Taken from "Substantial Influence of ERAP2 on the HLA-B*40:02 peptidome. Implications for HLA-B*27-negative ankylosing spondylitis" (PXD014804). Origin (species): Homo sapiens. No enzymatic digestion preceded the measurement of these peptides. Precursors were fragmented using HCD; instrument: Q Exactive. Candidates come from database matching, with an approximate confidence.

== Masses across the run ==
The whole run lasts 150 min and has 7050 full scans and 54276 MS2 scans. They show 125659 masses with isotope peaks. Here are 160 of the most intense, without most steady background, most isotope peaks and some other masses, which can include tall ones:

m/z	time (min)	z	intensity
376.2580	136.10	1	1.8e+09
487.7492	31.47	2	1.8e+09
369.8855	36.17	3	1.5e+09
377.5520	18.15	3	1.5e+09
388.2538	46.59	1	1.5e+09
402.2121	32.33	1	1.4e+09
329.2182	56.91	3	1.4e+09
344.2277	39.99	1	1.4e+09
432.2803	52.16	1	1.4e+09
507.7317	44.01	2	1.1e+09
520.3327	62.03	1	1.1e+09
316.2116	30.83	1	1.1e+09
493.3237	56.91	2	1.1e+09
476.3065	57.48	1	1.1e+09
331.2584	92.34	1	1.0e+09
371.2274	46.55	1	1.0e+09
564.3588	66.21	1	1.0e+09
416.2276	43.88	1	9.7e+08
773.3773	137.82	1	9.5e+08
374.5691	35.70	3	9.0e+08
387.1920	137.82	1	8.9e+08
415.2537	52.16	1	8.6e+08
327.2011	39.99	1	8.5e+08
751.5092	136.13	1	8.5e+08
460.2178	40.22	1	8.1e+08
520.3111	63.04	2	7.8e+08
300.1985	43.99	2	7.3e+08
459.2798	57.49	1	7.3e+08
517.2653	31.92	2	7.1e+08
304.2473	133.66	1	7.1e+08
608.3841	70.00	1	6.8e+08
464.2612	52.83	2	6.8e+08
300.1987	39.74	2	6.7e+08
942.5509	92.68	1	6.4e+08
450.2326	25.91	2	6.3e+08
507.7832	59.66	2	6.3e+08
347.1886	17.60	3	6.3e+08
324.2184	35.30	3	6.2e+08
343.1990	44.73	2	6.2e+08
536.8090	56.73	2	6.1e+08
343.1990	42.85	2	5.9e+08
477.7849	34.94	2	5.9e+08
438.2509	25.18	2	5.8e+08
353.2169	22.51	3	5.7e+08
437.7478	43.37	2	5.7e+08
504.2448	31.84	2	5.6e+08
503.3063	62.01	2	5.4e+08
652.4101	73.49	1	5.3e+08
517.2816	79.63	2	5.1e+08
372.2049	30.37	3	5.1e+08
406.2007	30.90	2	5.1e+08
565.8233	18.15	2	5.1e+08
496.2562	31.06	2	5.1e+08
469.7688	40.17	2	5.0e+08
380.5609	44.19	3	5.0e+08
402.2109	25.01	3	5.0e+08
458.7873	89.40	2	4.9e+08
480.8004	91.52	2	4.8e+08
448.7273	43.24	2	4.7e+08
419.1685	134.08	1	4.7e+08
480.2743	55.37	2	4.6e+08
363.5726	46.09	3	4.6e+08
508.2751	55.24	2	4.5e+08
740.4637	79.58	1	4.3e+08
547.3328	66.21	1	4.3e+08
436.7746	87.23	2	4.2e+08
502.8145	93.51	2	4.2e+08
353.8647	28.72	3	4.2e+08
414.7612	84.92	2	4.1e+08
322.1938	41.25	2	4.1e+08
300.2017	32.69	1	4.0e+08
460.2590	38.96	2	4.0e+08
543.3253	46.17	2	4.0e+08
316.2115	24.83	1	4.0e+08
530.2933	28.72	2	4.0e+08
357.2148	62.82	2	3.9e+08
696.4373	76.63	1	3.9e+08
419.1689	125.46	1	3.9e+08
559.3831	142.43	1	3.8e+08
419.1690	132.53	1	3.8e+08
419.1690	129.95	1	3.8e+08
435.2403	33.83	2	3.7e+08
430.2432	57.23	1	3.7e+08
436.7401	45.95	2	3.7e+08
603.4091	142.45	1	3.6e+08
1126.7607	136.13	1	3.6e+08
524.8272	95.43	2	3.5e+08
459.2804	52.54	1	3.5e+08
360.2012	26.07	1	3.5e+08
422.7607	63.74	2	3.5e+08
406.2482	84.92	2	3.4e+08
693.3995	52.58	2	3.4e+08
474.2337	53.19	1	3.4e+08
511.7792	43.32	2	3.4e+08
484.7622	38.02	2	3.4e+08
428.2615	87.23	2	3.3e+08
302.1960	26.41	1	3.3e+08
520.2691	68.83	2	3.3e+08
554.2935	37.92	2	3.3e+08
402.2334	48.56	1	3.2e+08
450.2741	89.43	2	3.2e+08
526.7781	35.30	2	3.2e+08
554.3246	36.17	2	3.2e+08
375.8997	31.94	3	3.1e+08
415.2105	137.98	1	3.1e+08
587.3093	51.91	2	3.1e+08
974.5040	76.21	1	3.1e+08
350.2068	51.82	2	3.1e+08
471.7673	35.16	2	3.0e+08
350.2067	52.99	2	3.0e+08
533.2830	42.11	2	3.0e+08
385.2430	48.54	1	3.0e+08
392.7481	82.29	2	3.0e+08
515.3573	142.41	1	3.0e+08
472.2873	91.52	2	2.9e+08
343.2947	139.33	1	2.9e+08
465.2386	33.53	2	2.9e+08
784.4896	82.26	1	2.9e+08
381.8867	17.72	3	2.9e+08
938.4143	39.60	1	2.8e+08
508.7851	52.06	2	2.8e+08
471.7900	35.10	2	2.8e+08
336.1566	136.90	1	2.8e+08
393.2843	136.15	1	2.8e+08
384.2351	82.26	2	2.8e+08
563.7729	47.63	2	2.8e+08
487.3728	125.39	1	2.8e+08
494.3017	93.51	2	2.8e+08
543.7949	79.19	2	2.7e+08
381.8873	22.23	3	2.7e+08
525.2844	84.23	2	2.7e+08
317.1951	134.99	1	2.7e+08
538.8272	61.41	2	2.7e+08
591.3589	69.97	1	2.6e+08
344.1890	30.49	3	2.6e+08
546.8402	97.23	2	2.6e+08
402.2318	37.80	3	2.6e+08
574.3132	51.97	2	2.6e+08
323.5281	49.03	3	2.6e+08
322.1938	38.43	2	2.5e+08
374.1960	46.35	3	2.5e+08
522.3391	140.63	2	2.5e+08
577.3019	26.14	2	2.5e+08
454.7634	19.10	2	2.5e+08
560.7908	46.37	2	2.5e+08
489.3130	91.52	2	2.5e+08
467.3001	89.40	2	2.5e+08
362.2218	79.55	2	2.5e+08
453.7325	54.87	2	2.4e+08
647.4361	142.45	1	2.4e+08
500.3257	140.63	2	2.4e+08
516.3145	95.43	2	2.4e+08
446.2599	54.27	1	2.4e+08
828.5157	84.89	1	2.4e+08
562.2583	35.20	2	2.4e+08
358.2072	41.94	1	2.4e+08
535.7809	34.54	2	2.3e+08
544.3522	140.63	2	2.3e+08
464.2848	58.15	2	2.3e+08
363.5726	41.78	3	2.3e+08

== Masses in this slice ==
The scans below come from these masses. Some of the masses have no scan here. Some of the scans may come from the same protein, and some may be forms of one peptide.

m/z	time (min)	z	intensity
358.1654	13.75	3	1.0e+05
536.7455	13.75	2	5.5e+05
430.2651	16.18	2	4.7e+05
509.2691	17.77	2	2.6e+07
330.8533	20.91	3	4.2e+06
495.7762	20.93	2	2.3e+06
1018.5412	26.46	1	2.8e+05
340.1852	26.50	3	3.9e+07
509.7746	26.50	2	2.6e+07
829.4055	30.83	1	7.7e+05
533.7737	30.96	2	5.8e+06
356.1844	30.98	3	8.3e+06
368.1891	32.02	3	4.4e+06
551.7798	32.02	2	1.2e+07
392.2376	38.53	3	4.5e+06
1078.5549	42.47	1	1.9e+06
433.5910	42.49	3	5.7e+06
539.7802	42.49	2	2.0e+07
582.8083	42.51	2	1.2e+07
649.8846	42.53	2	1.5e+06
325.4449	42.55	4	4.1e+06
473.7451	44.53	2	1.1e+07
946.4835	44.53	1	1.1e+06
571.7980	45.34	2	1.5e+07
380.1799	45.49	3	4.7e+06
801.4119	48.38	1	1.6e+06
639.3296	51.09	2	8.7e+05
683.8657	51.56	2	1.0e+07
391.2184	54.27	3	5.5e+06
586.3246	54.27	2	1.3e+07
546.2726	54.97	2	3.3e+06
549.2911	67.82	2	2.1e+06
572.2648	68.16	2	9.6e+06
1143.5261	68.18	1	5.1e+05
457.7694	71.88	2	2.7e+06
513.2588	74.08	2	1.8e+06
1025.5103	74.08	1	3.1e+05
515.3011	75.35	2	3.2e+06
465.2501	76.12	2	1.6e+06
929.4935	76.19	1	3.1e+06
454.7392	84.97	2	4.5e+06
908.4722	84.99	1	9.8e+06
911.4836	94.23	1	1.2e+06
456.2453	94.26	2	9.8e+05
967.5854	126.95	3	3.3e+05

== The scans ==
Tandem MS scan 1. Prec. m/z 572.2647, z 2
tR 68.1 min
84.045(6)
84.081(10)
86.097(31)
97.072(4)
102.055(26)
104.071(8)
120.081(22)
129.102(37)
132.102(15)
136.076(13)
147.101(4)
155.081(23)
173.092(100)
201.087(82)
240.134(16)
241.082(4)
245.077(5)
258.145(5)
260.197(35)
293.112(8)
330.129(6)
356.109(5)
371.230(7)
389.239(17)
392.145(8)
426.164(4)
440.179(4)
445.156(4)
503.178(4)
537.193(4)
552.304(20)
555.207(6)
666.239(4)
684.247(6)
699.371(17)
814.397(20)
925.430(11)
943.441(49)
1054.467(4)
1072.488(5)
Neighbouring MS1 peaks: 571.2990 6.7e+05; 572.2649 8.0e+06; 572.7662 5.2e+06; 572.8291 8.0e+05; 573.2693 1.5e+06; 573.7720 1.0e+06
Sequences that fit:
- AEEDFYEKL (0.99)
Annotated peaks: 84.045 immonium E-H2O, 84.081 immonium K-NH3, 86.097 immonium L/I, 102.055 immonium E, 120.081 immonium F, 132.102 y(1), 136.076 immonium Y, 173.092 a(2), 201.087 b(2), 240.134 int. EK-H2O, 245.077 int. ED, 258.145 int. EK, 260.197 y(2), 293.112 int. YE, 330.129 b(3), 371.230 y(3)-H2O, 389.239 y(3), 392.145 int. EDF, 426.164 int. DFY, 440.179 int. FYE, 445.156 b(4), 552.304 y(4), 555.207 int. EDFY, 699.371 y(5), 814.397 y(6), 925.430 y(7)-H2O, 943.441 y(7), 1054.467 y(8)-H2O, 1072.488 y(8)

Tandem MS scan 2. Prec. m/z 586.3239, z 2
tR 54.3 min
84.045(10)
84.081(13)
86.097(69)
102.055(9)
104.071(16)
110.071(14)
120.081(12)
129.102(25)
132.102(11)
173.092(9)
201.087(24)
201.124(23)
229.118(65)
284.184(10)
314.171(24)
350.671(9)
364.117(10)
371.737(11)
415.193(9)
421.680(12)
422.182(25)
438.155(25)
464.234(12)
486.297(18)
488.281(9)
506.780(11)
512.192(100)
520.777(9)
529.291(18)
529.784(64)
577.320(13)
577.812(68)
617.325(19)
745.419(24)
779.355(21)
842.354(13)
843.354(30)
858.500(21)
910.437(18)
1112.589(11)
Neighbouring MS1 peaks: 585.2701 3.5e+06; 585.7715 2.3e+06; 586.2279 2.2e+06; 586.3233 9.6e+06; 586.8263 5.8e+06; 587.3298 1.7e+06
Sequences that fit:
- REEERLNIL (0.98)
Annotated peaks: 84.045 immonium E-H2O, 86.097 immonium L/I, 102.055 immonium E, 132.102 y(1), 350.671 b(5)²⁺, 415.193 b(3), 464.234 b(7)²⁺, 520.777 b(8)²⁺, 577.320 prec-H2O²⁺, 577.812 prec-NH3²⁺, 910.437 b(7)-NH3

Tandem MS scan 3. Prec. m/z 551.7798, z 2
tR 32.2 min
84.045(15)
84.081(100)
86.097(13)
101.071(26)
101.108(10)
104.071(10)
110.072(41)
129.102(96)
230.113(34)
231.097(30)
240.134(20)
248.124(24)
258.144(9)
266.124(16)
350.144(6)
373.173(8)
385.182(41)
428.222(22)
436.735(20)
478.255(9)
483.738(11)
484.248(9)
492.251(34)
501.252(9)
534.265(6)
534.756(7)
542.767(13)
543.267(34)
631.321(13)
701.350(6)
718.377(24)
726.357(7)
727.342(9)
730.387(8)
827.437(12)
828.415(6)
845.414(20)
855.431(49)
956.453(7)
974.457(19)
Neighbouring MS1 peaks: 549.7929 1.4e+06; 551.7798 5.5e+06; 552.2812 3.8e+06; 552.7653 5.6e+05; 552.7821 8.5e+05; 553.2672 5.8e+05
Sequences that fit:
- KEDVFVHQT (0.99)
Annotated peaks: 84.045 immonium E-H2O, 84.081 immonium K-NH3, 101.071 immonium Q, 101.108 a(1), 110.072 immonium H, 230.113 y(2)-H2O, 231.097 y(2)-NH3, 240.134 b(2)-H2O, 248.124 y(2), 258.144 b(2), 266.124 int. HQ, 373.173 b(3), 385.182 y(3), 428.222 b(7)²⁺, 483.738 b(8)-NH3²⁺, 484.248 y(4), 492.251 b(8)²⁺, 543.267 prec-NH3²⁺, 631.321 y(5), 701.350 b(6)-NH3, 718.377 b(6), 730.387 y(6), 827.437 a(7), 845.414 y(7), 855.431 b(7), 956.453 y(8)-H2O, 974.457 y(8)

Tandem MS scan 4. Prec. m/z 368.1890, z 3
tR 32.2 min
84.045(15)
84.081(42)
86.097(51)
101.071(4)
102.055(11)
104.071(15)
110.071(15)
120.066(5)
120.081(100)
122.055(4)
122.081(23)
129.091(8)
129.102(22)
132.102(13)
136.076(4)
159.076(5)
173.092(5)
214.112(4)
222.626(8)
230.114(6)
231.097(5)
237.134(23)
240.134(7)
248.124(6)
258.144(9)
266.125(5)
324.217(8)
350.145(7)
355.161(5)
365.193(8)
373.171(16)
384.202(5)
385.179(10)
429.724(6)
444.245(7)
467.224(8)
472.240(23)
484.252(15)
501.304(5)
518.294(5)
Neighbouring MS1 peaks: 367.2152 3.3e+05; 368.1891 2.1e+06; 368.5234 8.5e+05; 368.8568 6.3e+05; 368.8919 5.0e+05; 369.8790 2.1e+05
The same neutral mass as scan 3, in a different charge state and at about the same time. Shared peaks include scan 3's b(2), b(3), y(2), y(3) and y(4).
Sequences that fit:
- KEDVFVHQT (0.99)
Annotated peaks: 84.045 immonium E-H2O, 84.081 immonium K-NH3, 101.071 immonium Q, 102.055 y(1)-H2O, 110.071 immonium H, 120.066 y(1), 120.081 immonium F, 230.114 y(2)-H2O, 231.097 y(2)-NH3, 237.134 int. VH, 240.134 b(2)-H2O, 248.124 y(2), 258.144 b(2), 266.125 int. HQ, 355.161 b(3)-H2O, 365.193 int. VHQ, 373.171 b(3), 384.202 int. FVH, 385.179 y(3), 444.245 a(4), 467.224 y(4)-NH3, 472.240 b(4), 484.252 y(4)

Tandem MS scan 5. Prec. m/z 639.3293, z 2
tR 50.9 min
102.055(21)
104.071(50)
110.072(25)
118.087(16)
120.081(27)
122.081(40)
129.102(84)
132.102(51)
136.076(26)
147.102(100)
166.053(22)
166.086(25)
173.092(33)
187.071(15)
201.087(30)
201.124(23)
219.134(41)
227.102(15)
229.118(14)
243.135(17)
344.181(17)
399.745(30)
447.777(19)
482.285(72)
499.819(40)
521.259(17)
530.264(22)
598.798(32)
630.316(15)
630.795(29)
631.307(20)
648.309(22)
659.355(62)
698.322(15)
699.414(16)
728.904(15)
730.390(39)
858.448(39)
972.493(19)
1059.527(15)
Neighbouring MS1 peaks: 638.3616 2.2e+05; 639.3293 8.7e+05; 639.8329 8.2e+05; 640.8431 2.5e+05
Sequences that fit:
- REM[Oxidation]LIAQNSSL (0.98)
Annotated peaks: 102.055 immonium E, 132.102 y(1), 201.124 y(2)-H2O, 219.134 y(2), 521.259 b(9)-H2O²⁺, 530.264 b(9)²⁺, 659.355 b(5), 730.390 b(6), 858.448 b(7), 972.493 b(8), 1059.527 b(9)

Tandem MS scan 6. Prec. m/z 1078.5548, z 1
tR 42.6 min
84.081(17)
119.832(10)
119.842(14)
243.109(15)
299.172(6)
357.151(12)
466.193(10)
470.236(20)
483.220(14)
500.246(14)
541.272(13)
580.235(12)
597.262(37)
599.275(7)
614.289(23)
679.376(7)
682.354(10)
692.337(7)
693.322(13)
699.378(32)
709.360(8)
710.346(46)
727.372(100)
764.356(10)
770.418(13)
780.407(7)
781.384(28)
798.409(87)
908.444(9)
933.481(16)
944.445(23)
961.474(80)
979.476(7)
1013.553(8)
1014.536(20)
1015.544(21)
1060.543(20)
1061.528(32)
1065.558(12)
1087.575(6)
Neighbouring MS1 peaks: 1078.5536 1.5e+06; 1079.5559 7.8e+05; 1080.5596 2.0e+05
Sequences that fit:
- KENQNIAYV (0.99)
Annotated peaks: 84.081 immonium K-NH3, 243.109 int. NQ, 299.172 int. NIA, 357.151 int. NQN, 470.236 int. NQNI, 483.220 b(4)-NH3, 500.246 b(4), 597.262 b(5)-NH3, 614.289 b(5), 699.378 a(6), 709.360 b(6)-H2O, 710.346 b(6)-NH3, 727.372 b(6), 770.418 a(7), 780.407 b(7)-H2O, 781.384 b(7)-NH3, 798.409 b(7), 933.481 a(8), 944.445 b(8)-NH3, 961.474 b(8), 1060.543 prec-H2O, 1061.528 prec-NH3

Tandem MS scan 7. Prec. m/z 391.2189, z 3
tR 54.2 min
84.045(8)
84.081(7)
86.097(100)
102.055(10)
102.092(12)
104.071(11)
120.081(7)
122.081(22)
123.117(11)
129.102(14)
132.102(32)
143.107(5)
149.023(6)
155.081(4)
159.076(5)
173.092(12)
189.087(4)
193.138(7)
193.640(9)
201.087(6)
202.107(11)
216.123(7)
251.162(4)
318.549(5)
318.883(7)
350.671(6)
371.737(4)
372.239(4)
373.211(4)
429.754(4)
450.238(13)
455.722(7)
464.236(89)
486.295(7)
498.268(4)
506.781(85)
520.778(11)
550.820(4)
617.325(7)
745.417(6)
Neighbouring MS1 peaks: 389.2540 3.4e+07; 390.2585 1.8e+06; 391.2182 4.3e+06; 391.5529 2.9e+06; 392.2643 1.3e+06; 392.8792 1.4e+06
The same neutral mass as scan 2, at another charge and at about the same time. The peaks in common include that scan's b(5)²⁺, b(7)²⁺, b(8)²⁺ and y(1).
Sequences that fit:
- REEERLNIL (0.90)
Annotated peaks: 84.045 immonium E-H2O, 86.097 immonium L/I, 102.055 immonium E, 132.102 y(1), 350.671 b(5)²⁺, 455.722 b(7)-NH3²⁺, 464.236 b(7)²⁺, 520.778 b(8)²⁺

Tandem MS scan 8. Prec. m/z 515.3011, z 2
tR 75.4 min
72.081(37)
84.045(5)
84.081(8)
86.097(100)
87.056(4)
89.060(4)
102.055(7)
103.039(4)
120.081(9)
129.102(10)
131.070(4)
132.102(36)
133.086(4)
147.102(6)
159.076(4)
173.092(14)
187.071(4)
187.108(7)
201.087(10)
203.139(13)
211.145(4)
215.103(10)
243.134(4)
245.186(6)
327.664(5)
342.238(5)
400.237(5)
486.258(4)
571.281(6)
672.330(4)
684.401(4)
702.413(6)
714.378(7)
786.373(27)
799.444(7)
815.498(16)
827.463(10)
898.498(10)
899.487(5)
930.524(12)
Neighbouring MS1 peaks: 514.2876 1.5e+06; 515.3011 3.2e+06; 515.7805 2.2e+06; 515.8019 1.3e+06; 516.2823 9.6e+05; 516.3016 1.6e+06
Sequences that fit:
- VDLERTIAL (0.95)
Annotated peaks: 72.081 immonium V, 84.045 immonium E-H2O, 86.097 immonium L/I, 102.055 immonium E, 132.102 y(1), 187.108 a(2), 203.139 y(2), 215.103 b(2), 243.134 int. LE, 684.401 y(6)-H2O, 702.413 y(6), 714.378 b(6), 815.498 y(7), 827.463 b(7), 898.498 b(8), 930.524 y(8)

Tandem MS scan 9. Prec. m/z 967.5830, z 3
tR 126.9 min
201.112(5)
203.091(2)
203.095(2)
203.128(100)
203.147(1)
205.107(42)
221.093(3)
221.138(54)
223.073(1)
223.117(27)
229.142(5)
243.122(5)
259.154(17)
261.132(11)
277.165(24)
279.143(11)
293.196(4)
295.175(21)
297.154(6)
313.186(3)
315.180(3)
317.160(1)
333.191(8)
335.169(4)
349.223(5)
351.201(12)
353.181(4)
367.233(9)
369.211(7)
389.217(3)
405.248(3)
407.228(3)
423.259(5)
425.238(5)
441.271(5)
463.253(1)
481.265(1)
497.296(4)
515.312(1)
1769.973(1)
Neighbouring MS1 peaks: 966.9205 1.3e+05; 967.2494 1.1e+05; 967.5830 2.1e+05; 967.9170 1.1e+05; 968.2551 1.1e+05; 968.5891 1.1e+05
Sequences that fit: no reliable match

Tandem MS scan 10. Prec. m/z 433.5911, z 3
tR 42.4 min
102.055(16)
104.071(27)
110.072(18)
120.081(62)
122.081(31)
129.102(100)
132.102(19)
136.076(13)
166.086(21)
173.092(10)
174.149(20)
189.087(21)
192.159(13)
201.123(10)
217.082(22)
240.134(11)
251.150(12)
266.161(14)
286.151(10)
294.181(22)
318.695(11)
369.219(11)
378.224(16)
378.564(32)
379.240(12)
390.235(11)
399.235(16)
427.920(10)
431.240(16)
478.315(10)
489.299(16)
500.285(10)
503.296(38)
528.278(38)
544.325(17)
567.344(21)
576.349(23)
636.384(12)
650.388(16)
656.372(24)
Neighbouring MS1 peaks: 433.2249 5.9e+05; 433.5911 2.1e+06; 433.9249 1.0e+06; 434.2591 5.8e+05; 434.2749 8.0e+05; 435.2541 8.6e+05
Sequences that fit:
- RELEKVLHKF (0.99)
Annotated peaks: 102.055 immonium E, 110.072 immonium H, 120.081 immonium F, 166.086 y(1), 251.150 int. LH, 266.161 int. HK, 286.151 b(2), 294.181 y(2), 369.219 b(6)-H2O²⁺, 378.224 b(6)²⁺, 399.235 b(3), 427.920 prec-NH3³⁺, 431.240 y(3), 478.315 int. KVLH, 500.285 a(4), 503.296 b(8)²⁺, 528.278 b(4), 544.325 y(4), 567.344 b(9)²⁺, 656.372 b(5)

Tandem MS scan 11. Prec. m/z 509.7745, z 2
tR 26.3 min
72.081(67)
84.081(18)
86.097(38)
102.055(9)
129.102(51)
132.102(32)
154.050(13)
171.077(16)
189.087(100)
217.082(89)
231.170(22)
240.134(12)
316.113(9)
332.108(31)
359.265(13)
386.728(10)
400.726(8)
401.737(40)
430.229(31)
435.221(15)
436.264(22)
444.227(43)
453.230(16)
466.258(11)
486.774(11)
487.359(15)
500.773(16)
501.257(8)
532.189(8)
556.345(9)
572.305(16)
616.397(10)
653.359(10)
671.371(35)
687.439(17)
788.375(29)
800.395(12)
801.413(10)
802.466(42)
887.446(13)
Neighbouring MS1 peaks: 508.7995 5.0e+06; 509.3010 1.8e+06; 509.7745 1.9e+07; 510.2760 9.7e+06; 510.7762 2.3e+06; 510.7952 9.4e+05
Sequences that fit:
- SEDAEKKVL (0.99)
Annotated peaks: 72.081 immonium V, 84.081 immonium K-NH3, 86.097 immonium L/I, 102.055 immonium E, 132.102 y(1), 189.087 a(2), 217.082 b(2), 231.170 y(2), 316.113 int. EDA, 332.108 b(3), 359.265 y(3), 401.737 y(7)²⁺, 435.221 b(8)-H2O²⁺, 444.227 b(8)²⁺, 466.258 y(8)²⁺, 487.359 y(4), 500.773 prec-H2O²⁺, 501.257 prec-NH3²⁺, 532.189 b(5), 616.397 y(5), 687.439 y(6), 788.375 b(7), 802.466 y(7), 887.446 b(8)

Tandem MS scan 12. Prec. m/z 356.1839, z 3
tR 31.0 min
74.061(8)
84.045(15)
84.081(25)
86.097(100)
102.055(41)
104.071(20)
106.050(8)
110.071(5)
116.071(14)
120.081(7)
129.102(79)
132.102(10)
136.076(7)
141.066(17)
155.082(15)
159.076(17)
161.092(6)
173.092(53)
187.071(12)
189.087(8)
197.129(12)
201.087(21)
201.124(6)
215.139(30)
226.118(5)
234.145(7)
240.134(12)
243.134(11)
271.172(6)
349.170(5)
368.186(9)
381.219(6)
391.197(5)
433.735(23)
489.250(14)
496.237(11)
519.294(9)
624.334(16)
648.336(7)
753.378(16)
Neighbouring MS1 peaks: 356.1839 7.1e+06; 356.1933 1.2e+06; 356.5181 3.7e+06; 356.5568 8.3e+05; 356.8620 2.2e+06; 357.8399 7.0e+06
Sequences that fit:
- AEIEKFDKS (0.99)
Annotated peaks: 84.045 immonium E-H2O, 84.081 immonium K-NH3, 86.097 immonium L/I, 102.055 immonium E, 106.050 y(1), 120.081 immonium F, 173.092 a(2), 201.087 b(2), 215.139 int. EI-CO, 234.145 y(2), 243.134 int. EI, 349.170 y(3), 368.186 y(6)-H2O²⁺, 391.197 int. KFD, 433.735 y(7)²⁺, 489.250 y(8)-H2O²⁺, 496.237 y(4), 519.294 int. KFDK, 624.334 y(5), 753.378 y(6)

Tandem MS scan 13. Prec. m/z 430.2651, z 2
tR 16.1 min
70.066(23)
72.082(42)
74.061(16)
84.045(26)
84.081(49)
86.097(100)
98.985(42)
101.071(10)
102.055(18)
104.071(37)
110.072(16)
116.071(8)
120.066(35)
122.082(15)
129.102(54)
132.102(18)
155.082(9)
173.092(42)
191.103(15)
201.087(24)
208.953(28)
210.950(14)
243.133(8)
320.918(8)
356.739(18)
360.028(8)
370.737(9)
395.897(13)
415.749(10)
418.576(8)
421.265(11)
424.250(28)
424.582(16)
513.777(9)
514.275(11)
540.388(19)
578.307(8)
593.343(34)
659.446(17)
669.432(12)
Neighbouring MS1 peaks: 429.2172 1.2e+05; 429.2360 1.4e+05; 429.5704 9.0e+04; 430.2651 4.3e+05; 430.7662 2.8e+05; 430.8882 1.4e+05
Sequences that fit:
- AEKKVLAT (0.90)
Annotated peaks: 72.082 immonium V, 74.061 immonium T, 84.045 immonium E-H2O, 84.081 immonium K-NH3, 86.097 immonium L/I, 102.055 y(1)-H2O, 120.066 y(1), 173.092 a(2), 191.103 y(2), 201.087 b(2), 370.737 b(7)²⁺, 421.265 prec-H2O²⁺, 659.446 y(6), 669.432 b(6)

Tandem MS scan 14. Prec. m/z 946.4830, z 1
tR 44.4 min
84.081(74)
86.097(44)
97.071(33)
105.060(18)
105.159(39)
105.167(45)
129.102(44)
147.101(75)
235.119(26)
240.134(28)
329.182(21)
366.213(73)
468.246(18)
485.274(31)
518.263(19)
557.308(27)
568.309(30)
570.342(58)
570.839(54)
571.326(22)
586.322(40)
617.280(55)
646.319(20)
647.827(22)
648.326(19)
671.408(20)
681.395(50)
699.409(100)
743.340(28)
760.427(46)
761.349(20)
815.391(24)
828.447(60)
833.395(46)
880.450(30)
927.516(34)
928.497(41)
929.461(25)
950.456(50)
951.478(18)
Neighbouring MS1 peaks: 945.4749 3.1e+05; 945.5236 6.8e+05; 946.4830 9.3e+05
Sequences that fit:
- GELTREEL (0.90)
Annotated peaks: 86.097 immonium L/I, 557.308 b(5), 760.427 y(6), 815.391 b(7), 929.461 prec-NH3

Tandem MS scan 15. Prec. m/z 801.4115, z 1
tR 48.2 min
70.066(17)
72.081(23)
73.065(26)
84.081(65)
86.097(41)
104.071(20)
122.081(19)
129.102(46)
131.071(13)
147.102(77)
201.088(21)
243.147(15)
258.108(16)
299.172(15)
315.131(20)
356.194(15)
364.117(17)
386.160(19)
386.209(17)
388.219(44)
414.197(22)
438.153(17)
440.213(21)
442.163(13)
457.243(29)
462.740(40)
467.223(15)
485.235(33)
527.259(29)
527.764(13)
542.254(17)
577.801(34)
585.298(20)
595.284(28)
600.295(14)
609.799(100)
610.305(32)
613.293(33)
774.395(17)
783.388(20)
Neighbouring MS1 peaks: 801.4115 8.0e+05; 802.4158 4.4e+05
Sequences that fit:
- GEAGVAGAGL (0.99)
Annotated peaks: 72.081 immonium V, 86.097 immonium L/I, 258.108 b(3), 299.172 y(4)-H2O, 315.131 b(4), 388.219 y(5), 414.197 b(5), 457.243 a(6), 467.223 b(6)-H2O, 485.235 b(6), 542.254 b(7), 585.298 a(8), 595.284 b(8)-H2O, 613.293 b(8)

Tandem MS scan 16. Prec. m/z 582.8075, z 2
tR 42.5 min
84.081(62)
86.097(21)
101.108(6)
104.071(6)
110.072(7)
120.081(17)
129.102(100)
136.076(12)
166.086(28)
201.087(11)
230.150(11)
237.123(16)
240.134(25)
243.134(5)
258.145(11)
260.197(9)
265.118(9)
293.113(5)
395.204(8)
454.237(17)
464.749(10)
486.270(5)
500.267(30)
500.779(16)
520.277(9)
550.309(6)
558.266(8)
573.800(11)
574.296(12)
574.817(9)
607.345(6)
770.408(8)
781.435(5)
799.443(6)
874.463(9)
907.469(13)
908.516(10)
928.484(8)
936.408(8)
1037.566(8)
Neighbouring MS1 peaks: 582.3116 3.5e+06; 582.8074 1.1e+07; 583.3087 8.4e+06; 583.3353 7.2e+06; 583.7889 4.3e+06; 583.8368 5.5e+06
Sequences that fit:
- KEHYKIEAF (0.99)
Annotated peaks: 84.081 immonium K-NH3, 86.097 immonium L/I, 101.108 a(1), 110.072 immonium H, 120.081 immonium F, 136.076 immonium Y, 166.086 y(1), 201.087 int. EA, 230.150 a(2), 237.123 y(2), 240.134 b(2)-H2O, 243.134 int. IE, 258.145 b(2), 395.204 b(3), 454.237 y(7)²⁺, 464.749 b(7)²⁺, 500.267 b(8)²⁺, 558.266 b(4), 573.800 prec-H2O²⁺, 574.296 prec-NH3²⁺, 607.345 y(5), 770.408 y(6), 781.435 b(6)-H2O, 799.443 b(6), 907.469 y(7), 928.484 b(7)

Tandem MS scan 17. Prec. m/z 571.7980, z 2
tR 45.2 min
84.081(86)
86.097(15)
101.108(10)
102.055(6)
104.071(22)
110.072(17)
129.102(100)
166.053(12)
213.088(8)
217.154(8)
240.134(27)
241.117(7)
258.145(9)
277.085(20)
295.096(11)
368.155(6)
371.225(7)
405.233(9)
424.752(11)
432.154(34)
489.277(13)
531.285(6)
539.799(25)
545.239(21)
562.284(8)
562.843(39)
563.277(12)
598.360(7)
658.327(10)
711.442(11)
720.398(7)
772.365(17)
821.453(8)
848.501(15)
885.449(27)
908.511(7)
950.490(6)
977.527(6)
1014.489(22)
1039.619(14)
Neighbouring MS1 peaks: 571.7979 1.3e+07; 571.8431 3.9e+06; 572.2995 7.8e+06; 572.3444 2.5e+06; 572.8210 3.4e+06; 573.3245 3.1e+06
Sequences that fit:
- KELNILHEM[Oxidation] (0.99)
Annotated peaks: 84.081 immonium K-NH3, 86.097 immonium L/I, 101.108 a(1), 102.055 immonium E, 110.072 immonium H, 166.053 y(1), 240.134 b(2)-H2O, 241.117 b(2)-NH3, 258.145 b(2), 277.085 y(2)-H2O, 295.096 y(2), 368.155 y(3)-CH4SO, 371.225 b(3), 424.752 b(7)²⁺, 432.154 y(3), 489.277 b(8)²⁺, 539.799 prec-CH4SO²⁺, 545.239 y(4), 563.277 prec-NH3²⁺, 598.360 b(5), 658.327 y(5), 711.442 b(6), 772.365 y(6), 821.453 y(7)-CH4SO, 848.501 b(7), 885.449 y(7), 950.490 y(8)-CH4SO, 977.527 b(8), 1014.489 y(8)

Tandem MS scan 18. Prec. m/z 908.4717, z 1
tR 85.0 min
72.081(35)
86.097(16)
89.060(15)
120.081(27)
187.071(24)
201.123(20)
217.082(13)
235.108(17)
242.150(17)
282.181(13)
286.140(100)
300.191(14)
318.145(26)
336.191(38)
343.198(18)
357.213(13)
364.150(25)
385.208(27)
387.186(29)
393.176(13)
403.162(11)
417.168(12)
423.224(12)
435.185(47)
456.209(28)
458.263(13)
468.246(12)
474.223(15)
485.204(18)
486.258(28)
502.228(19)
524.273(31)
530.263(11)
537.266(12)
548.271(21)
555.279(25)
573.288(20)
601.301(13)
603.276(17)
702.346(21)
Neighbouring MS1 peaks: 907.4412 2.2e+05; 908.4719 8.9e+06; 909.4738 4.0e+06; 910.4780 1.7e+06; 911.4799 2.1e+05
Sequences that fit:
- GEVVTSFGL (0.99)
Annotated peaks: 72.081 immonium V, 86.097 immonium L/I, 120.081 immonium F, 187.071 b(2), 201.123 int. VT, 235.108 int. SF, 282.181 int. VVT-H2O, 286.140 b(3), 300.191 int. VVT, 336.191 y(3), 357.213 a(4), 385.208 b(4), 393.176 int. TSFG, 423.224 y(4), 458.263 a(5), 468.246 b(5)-H2O, 486.258 b(5), 524.273 y(5), 555.279 b(6)-H2O, 573.288 b(6), 702.346 b(7)-H2O

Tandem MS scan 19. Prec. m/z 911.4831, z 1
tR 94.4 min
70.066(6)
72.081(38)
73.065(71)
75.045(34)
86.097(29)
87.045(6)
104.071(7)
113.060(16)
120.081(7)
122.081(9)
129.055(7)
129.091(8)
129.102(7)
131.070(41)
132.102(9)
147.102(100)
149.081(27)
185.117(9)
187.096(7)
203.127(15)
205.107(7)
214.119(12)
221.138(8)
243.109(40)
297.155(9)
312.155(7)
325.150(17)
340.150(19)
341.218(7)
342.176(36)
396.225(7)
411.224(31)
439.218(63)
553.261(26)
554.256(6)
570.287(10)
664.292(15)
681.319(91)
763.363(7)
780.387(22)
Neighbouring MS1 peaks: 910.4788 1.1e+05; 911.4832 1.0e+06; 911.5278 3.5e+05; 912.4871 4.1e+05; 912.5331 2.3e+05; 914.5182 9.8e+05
Sequences that fit:
- [Gln->pyro-Glu]-QDIVNQVL (0.99)
Annotated peaks: 72.081 immonium V, 86.097 immonium L/I, 132.102 y(1), 312.155 a(3), 340.150 b(3), 341.218 y(3)-H2O, 342.176 int. VNQ, 411.224 a(4), 439.218 b(4), 553.261 b(5), 664.292 b(6)-NH3, 681.319 b(6), 763.363 b(7)-NH3, 780.387 b(7)

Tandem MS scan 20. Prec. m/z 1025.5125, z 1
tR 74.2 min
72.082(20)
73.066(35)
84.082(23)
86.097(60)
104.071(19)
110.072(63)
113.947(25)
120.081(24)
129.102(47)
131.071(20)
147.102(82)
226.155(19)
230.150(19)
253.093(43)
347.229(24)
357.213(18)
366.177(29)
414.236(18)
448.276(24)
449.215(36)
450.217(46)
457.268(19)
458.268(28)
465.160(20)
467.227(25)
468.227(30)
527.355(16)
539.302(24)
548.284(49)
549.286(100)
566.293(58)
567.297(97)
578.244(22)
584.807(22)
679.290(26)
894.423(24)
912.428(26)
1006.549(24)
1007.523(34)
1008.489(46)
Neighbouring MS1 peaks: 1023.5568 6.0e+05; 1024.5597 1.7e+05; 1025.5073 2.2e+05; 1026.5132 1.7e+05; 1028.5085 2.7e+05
Sequences that fit:
- SDFDLTKSL (0.98)
Annotated peaks: 84.082 immonium K-NH3, 86.097 immonium L/I, 120.081 immonium F, 347.229 y(3), 448.276 y(4), 465.160 b(4), 578.244 b(5), 679.290 b(6), 894.423 b(8), 1008.489 prec-NH3

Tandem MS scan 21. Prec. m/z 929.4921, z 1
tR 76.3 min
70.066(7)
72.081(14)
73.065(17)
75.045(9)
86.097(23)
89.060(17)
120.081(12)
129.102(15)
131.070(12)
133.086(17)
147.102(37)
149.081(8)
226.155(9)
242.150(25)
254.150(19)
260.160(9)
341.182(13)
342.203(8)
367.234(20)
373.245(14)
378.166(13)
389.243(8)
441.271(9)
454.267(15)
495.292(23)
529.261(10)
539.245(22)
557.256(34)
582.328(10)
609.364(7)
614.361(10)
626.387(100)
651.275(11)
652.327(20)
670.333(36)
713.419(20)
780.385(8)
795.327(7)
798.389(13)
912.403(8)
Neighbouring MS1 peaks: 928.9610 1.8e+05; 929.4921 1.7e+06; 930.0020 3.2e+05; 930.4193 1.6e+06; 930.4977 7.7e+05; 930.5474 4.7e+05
Sequences that fit:
- SESPGVLQL (0.95)
Annotated peaks: 70.066 immonium P, 72.081 immonium V, 86.097 immonium L/I, 242.150 y(2)-H2O, 254.150 int. PGV, 260.160 y(2), 341.182 int. SPGV, 367.234 int. PGVL, 373.245 y(3), 495.292 int. PGVLQ, 529.261 a(6), 539.245 b(6)-H2O, 557.256 b(6), 609.364 y(6)-NH3, 626.387 y(6), 652.327 b(7)-H2O, 713.419 y(7), 780.385 b(8)-H2O

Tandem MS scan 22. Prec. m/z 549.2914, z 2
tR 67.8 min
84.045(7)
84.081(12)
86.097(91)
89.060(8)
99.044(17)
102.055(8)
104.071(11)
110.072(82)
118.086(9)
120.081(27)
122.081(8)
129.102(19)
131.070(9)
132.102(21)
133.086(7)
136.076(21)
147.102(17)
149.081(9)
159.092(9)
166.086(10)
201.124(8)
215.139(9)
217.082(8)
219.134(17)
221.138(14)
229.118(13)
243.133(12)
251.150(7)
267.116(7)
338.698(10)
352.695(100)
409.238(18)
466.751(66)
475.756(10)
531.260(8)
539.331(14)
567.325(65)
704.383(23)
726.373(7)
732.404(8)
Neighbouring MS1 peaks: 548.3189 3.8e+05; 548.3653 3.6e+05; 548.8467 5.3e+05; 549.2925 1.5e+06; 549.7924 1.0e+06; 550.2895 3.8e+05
Sequences that fit:
- REAPIHLDF (0.98)
Annotated peaks: 84.045 immonium E-H2O, 86.097 immonium L/I, 102.055 immonium E, 110.072 immonium H, 120.081 immonium F, 166.086 y(1), 201.124 int. LD-CO, 229.118 int. LD, 251.150 int. IH, 352.695 b(6)²⁺, 409.238 b(7)²⁺, 466.751 b(8)²⁺, 531.260 y(4), 539.331 a(5), 567.325 b(5), 704.383 b(6)

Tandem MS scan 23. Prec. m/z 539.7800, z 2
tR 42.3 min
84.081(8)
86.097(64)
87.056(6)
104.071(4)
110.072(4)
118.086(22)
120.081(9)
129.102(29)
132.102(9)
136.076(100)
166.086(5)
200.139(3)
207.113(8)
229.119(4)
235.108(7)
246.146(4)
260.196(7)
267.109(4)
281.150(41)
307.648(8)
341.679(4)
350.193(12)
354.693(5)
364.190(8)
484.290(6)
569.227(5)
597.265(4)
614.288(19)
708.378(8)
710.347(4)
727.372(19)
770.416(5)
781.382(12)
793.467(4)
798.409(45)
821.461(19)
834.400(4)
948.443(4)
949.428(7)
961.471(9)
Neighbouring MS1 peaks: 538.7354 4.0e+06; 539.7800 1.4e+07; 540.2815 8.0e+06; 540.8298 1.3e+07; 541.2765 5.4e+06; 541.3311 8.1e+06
The same neutral mass as scan 6, at another charge and at about the same time. Shared peaks include that scan's b(5), b(6), b(7) and b(8).
Sequences that fit:
- KENQNIAYV (0.99)
Annotated peaks: 84.081 immonium K-NH3, 86.097 immonium L/I, 87.056 immonium N, 118.086 y(1), 136.076 immonium Y, 207.113 int. AY-CO, 235.108 int. AY, 281.150 y(2), 307.648 b(5)²⁺, 364.190 b(6)²⁺, 597.265 b(5)-NH3, 614.288 b(5), 710.347 b(6)-NH3, 727.372 b(6), 770.416 a(7), 781.382 b(7)-NH3, 798.409 b(7), 961.471 b(8)

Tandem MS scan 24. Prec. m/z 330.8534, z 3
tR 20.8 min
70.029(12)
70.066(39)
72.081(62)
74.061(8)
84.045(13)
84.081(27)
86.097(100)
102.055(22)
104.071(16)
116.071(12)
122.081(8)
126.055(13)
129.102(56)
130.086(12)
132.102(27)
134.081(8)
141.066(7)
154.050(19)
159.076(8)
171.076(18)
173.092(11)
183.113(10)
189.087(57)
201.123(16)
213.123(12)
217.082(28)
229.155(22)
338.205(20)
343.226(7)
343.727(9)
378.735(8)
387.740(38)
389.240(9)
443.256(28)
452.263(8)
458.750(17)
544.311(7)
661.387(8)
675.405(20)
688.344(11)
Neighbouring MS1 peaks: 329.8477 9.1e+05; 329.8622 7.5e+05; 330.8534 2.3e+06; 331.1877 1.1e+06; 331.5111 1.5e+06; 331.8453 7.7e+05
Sequences that fit:
- SEVGTKKEL (0.99)
Annotated peaks: 72.081 immonium V, 74.061 immonium T, 84.045 immonium E-H2O, 84.081 immonium K-NH3, 86.097 immonium L/I, 102.055 immonium E, 132.102 y(1), 141.066 int. GT-H2O, 159.076 int. GT, 189.087 a(2), 217.082 b(2), 338.205 y(6)²⁺, 378.735 y(7)-H2O²⁺, 387.740 y(7)²⁺, 389.240 y(3), 443.256 y(8)-H2O²⁺, 452.263 y(8)²⁺, 675.405 y(6)

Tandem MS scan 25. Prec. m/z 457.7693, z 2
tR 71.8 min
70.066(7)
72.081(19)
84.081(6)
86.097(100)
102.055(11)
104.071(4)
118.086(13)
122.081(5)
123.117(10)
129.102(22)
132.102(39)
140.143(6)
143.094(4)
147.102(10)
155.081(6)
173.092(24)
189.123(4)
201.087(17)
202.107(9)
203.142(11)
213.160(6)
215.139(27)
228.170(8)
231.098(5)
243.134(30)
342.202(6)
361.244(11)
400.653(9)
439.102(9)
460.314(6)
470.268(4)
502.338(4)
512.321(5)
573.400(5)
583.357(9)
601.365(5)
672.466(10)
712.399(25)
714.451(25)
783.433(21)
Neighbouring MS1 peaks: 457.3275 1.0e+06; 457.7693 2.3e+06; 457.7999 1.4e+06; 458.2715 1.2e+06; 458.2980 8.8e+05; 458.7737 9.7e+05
Sequences that fit:
- AELRLEAL (0.99)
Annotated peaks: 86.097 immonium L/I, 102.055 immonium E, 132.102 y(1), 173.092 a(2), 201.087 b(2), 203.142 y(2), 470.268 b(4), 512.321 int. ELRL, 583.357 b(5), 601.365 y(5), 712.399 b(6), 714.451 y(6), 783.433 b(7)
Probable second peptide in the scan: LEVLVKTL [z=2] - 243.134 b(2), 342.202 b(3), 361.244 y(3), 460.314 y(4), 573.400 y(5), 672.466 y(6)

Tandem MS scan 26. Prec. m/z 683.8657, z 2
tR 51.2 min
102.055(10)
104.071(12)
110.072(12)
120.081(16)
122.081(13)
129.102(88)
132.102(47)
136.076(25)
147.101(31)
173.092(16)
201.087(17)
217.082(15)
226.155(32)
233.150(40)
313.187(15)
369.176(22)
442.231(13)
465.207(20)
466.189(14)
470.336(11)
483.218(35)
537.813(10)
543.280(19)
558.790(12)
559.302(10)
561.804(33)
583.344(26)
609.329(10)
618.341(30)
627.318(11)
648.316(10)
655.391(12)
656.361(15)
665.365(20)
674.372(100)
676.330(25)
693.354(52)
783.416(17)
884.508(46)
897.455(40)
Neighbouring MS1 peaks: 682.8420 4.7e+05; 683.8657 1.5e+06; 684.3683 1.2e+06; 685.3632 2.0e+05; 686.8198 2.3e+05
Sequences that fit:
- [Gln->pyro-Glu]-QEKNPLPSKETI (0.90)
Annotated peaks: 102.055 immonium E, 132.102 y(1), 233.150 y(2), 313.187 int. PSK, 369.176 b(3), 442.231 int. PSKE, 465.207 b(4)-H2O, 466.189 b(4)-NH3, 483.218 b(4), 543.280 int. PSKET, 558.790 b(10)-H2O²⁺, 559.302 y(5)-H2O, 656.361 y(6)-H2O, 665.365 a(6), 674.372 y(6), 676.330 b(6)-NH3, 693.354 b(6), 884.508 y(8)

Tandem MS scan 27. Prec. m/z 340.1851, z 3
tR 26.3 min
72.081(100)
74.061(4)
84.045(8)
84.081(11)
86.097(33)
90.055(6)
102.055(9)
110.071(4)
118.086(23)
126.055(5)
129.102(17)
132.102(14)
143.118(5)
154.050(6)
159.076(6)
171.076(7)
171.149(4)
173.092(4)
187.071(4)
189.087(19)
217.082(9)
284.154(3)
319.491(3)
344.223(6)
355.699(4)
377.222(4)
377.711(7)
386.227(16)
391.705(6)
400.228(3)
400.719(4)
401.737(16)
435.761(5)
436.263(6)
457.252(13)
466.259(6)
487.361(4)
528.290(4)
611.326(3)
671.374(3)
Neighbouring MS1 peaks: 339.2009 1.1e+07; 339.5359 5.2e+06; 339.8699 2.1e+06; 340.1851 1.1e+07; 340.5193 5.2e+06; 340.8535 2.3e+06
Same neutral mass as scan 11, in a different charge state and at about the same time. Recurring here: scan 11's b(2), y(1), y(4), y(7)²⁺ and y(8)²⁺.
Sequences that fit:
- SEDAEKKVL (0.99)
Annotated peaks: 72.081 immonium V, 84.045 immonium E-H2O, 84.081 immonium K-NH3, 86.097 immonium L/I, 102.055 immonium E, 132.102 y(1), 159.076 int. DA-CO, 187.071 int. DA, 189.087 a(2), 217.082 b(2), 344.223 y(6)²⁺, 401.737 y(7)²⁺, 457.252 y(8)-H2O²⁺, 466.259 y(8)²⁺, 487.361 y(4)

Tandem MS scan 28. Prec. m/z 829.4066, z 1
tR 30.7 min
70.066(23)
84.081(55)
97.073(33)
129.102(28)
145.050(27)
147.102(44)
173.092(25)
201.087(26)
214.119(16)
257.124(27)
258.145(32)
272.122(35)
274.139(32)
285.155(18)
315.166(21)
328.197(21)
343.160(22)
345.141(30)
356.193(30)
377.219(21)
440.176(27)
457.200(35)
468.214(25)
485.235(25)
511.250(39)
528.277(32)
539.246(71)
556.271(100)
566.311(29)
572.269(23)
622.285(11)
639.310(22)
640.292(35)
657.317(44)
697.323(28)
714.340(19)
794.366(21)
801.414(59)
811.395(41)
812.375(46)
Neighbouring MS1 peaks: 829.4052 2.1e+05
Sequences that fit:
- AEAANVTGP (0.98)
Annotated peaks: 70.066 immonium P, 173.092 y(2), 201.087 b(2), 214.119 int. NV, 257.124 int. AAN, 258.145 int. VTG, 272.122 b(3), 274.139 y(3), 285.155 int. ANV, 315.166 a(4), 343.160 b(4), 356.193 int. AANV, 440.176 b(5)-NH3, 457.200 b(5), 528.277 a(6), 539.246 b(6)-NH3, 556.271 b(6), 639.310 b(7)-H2O, 640.292 b(7)-NH3, 657.317 b(7), 714.340 b(8), 811.395 prec-H2O, 812.375 prec-NH3

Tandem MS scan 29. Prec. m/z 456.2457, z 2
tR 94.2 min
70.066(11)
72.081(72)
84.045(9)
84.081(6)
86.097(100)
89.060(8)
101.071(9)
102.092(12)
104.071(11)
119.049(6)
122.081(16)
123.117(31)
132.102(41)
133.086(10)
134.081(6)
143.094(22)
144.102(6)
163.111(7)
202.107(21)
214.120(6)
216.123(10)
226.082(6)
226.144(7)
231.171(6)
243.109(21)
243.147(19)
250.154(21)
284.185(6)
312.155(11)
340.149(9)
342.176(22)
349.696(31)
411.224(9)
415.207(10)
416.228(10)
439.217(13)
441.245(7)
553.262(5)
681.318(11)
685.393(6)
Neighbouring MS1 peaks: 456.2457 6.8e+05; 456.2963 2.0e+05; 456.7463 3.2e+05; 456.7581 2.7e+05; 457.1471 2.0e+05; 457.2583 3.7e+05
The same neutral mass as scan 19, at another charge and at about the same time. Recurring here: that scan's b(3), b(4), b(5), b(6) and y(1).
Sequences that fit:
- [Gln->pyro-Glu]-QDIVNQVL (0.99)
Annotated peaks: 72.081 immonium V, 84.045 a(1), 86.097 immonium L/I, 101.071 immonium Q, 132.102 y(1), 214.120 int. VN, 231.171 y(2), 243.109 int. NQ, 312.155 a(3), 340.149 b(3), 342.176 int. VNQ, 411.224 a(4), 439.217 b(4), 441.245 int. VNQV, 553.262 b(5), 681.318 b(6)

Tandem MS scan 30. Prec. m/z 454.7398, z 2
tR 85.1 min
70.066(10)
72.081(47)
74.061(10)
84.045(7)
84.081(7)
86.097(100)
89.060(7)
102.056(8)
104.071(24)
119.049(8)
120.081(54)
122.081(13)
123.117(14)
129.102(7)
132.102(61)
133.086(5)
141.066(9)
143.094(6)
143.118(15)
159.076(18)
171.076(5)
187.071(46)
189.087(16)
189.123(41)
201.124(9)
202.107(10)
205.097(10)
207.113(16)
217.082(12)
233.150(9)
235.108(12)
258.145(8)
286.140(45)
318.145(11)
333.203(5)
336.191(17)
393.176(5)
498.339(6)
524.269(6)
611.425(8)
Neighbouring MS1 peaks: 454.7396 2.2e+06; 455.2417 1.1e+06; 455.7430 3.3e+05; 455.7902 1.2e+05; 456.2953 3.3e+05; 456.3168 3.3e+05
The same neutral mass as scan 18, in a different charge state and at about the same time. The peaks in common include scan 18's b(2), b(3), y(3) and y(5).
Sequences that fit:
- GEVVTSFGL (0.99)
Annotated peaks: 72.081 immonium V, 74.061 immonium T, 84.045 immonium E-H2O, 86.097 immonium L/I, 102.056 immonium E, 120.081 immonium F, 132.102 y(1), 159.076 a(2), 171.076 int. TS-H2O, 187.071 b(2), 189.087 int. TS, 189.123 y(2), 201.124 int. VT, 205.097 int. FG, 207.113 int. SF-CO, 235.108 int. SF, 258.145 a(3), 286.140 b(3), 336.191 y(3), 393.176 int. TSFG, 524.269 y(5)

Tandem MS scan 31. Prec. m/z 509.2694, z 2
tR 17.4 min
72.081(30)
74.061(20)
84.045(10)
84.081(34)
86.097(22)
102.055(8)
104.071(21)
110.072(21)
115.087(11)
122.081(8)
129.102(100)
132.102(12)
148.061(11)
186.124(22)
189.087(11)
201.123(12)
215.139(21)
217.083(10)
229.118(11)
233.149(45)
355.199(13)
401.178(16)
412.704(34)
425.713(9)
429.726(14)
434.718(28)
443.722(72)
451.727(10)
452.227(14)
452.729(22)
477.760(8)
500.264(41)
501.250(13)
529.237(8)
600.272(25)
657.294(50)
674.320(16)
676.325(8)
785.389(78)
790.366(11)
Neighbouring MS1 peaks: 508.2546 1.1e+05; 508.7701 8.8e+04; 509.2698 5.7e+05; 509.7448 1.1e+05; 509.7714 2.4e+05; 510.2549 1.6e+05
Sequences that fit:
- REDQAGKTL (0.99)
Annotated peaks: 74.061 immonium T, 84.045 immonium E-H2O, 84.081 immonium K-NH3, 86.097 immonium L/I, 102.055 immonium E, 132.102 y(1), 186.124 int. GK, 201.123 y(4)-NH3²⁺, 215.139 y(2)-H2O, 233.149 y(2), 401.178 b(3), 434.718 b(8)-H2O²⁺, 443.722 b(8)²⁺, 500.264 prec-H2O²⁺, 529.237 b(4), 600.272 b(5), 657.294 b(6), 785.389 b(7)

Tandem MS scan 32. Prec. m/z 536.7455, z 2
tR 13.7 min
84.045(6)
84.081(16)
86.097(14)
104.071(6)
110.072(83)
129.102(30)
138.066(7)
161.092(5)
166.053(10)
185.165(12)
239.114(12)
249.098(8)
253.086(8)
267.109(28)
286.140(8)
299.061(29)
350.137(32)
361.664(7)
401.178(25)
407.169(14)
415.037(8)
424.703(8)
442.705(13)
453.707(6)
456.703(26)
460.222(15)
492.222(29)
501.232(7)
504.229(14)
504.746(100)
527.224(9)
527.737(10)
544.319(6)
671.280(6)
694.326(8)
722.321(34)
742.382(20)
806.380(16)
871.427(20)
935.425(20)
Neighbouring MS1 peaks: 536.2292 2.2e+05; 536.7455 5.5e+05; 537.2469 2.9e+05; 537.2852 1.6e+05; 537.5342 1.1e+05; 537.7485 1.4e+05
Sequences that fit:
- HEM[Oxidation]DRQVAA (0.99)
Annotated peaks: 84.045 immonium E-H2O, 110.072 immonium H, 161.092 y(2), 239.114 a(2), 249.098 b(2)-H2O, 267.109 b(2), 407.169 b(6)²⁺, 456.703 b(7)²⁺, 492.222 b(8)²⁺, 504.746 prec-CH4SO²⁺, 527.737 prec-H2O²⁺, 544.319 y(5), 742.382 y(7)-CH4SO, 806.380 y(7), 871.427 y(8)-CH4SO, 935.425 y(8)

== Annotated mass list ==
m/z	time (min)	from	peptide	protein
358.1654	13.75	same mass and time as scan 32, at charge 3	HEM[Oxidation]DRQVAA	HERC1
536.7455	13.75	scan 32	HEM[Oxidation]DRQVAA	HERC1
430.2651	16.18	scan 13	AEKKVLAT	YBX3
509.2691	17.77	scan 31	REDQAGKTL	NLRC5
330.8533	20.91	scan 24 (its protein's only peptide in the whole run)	SEVGTKKEL	ZNF251 (rests on one peptide)
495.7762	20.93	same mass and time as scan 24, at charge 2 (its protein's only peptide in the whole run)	SEVGTKKEL	ZNF251 (rests on one peptide)
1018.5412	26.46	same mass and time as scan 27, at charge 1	SEDAEKKVL	YBX3
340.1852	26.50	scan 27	SEDAEKKVL	YBX3
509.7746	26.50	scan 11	SEDAEKKVL	YBX3
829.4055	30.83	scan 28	AEAANVTGP	YBX3 (or a close relative)
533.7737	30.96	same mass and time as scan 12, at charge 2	AEIEKFDKS	TMSB4X (or a close relative)
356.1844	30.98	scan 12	AEIEKFDKS	TMSB4X (or a close relative)
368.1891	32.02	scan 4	KEDVFVHQT	YBX3 (or a close relative)
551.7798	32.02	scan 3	KEDVFVHQT	YBX3 (or a close relative)
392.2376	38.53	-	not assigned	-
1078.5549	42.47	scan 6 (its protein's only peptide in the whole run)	KENQNIAYV	WDR76 (rests on one peptide)
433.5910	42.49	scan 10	RELEKVLHKF	RMND5A
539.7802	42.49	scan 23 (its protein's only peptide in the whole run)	KENQNIAYV	WDR76 (rests on one peptide)
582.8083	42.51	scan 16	KEHYKIEAF	POLA2
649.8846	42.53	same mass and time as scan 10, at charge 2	RELEKVLHKF	RMND5A
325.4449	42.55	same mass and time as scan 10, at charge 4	RELEKVLHKF	RMND5A
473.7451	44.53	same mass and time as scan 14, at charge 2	GELTREEL	MCM7
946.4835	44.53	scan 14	GELTREEL	MCM7
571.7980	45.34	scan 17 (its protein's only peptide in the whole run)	KELNILHEM[Oxidation]	ITGA4 (rests on one peptide)
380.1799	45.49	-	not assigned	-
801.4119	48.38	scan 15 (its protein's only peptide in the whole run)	GEAGVAGAGL	TUG1 (rests on one peptide)
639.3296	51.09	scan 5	REM[Oxidation]LIAQNSSL	RMND5A
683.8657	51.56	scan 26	[Gln->pyro-Glu]-QEKNPLPSKETI	TMSB4X
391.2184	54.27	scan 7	REEERLNIL	CWC25
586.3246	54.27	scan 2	REEERLNIL	CWC25
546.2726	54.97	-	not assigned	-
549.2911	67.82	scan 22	REAPIHLDF	NLRC5
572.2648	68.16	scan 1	AEEDFYEKL	MCM7
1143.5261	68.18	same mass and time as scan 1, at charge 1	AEEDFYEKL	MCM7
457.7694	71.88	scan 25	AELRLEAL	HERC1
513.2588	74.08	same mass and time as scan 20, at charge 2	SDFDLTKSL	HERC1
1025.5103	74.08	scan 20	SDFDLTKSL	HERC1
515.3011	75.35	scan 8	VDLERTIAL	HERC1
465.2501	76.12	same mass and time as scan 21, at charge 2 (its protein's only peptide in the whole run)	SESPGVLQL	BLZF1 (rests on one peptide)
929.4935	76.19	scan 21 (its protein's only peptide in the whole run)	SESPGVLQL	BLZF1 (rests on one peptide)
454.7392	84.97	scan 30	GEVVTSFGL	POLA2
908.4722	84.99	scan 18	GEVVTSFGL	POLA2
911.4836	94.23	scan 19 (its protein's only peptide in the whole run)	[Gln->pyro-Glu]-QDIVNQVL	CHMP2B (rests on one peptide)
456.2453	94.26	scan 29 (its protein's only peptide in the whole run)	[Gln->pyro-Glu]-QDIVNQVL	CHMP2B (rests on one peptide)
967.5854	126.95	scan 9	not assigned	-

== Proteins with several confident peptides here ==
- Scans 1 and 14: 2 peptides of DNA replication licensing factor MCM7 (MCM7, P33993). These scans cover residues 317-324 and 328-336 of its 719 residues.
- Scans 3, 4, 11, 13, 27 and 28: 4 peptides of Y-box-binding protein 3 (YBX3, P16989). These scans cover residues 79-89, 113-121 and 152-160 of its 372 residues. 2 of the peptides could also come from a close relative.
- Scans 5 and 10: 2 peptides of E3 ubiquitin-protein transferase RMND5A (RMND5A, Q9H871). These scans cover residues 9-18 and 180-190 of its 391 residues.
- Scans 8, 20, 25 and 32: 4 peptides of Probable E3 ubiquitin-protein ligase HERC1 (HERC1, Q15751). These scans cover residues 1139-1147, 1578-1586, 1634-1641 and 4693-4701 of its 4861 residues.
- Scans 12 and 26: 2 peptides of Thymosin beta-4 (TMSB4X, P62328). These scans cover residues 8-16 and 24-35 of its 44 residues. 1 of the peptides could also come from a close relative.
- Scans 16, 18 and 30: 2 peptides of DNA polymerase alpha subunit B (POLA2, Q14181). These scans cover residues 168-176 and 232-240 of its 598 residues.
- Scans 22 and 31: 2 peptides of Protein NLRC5 (NLRC5, Q86WI3). These scans cover residues 661-669 and 1320-1328 of its 1866 residues.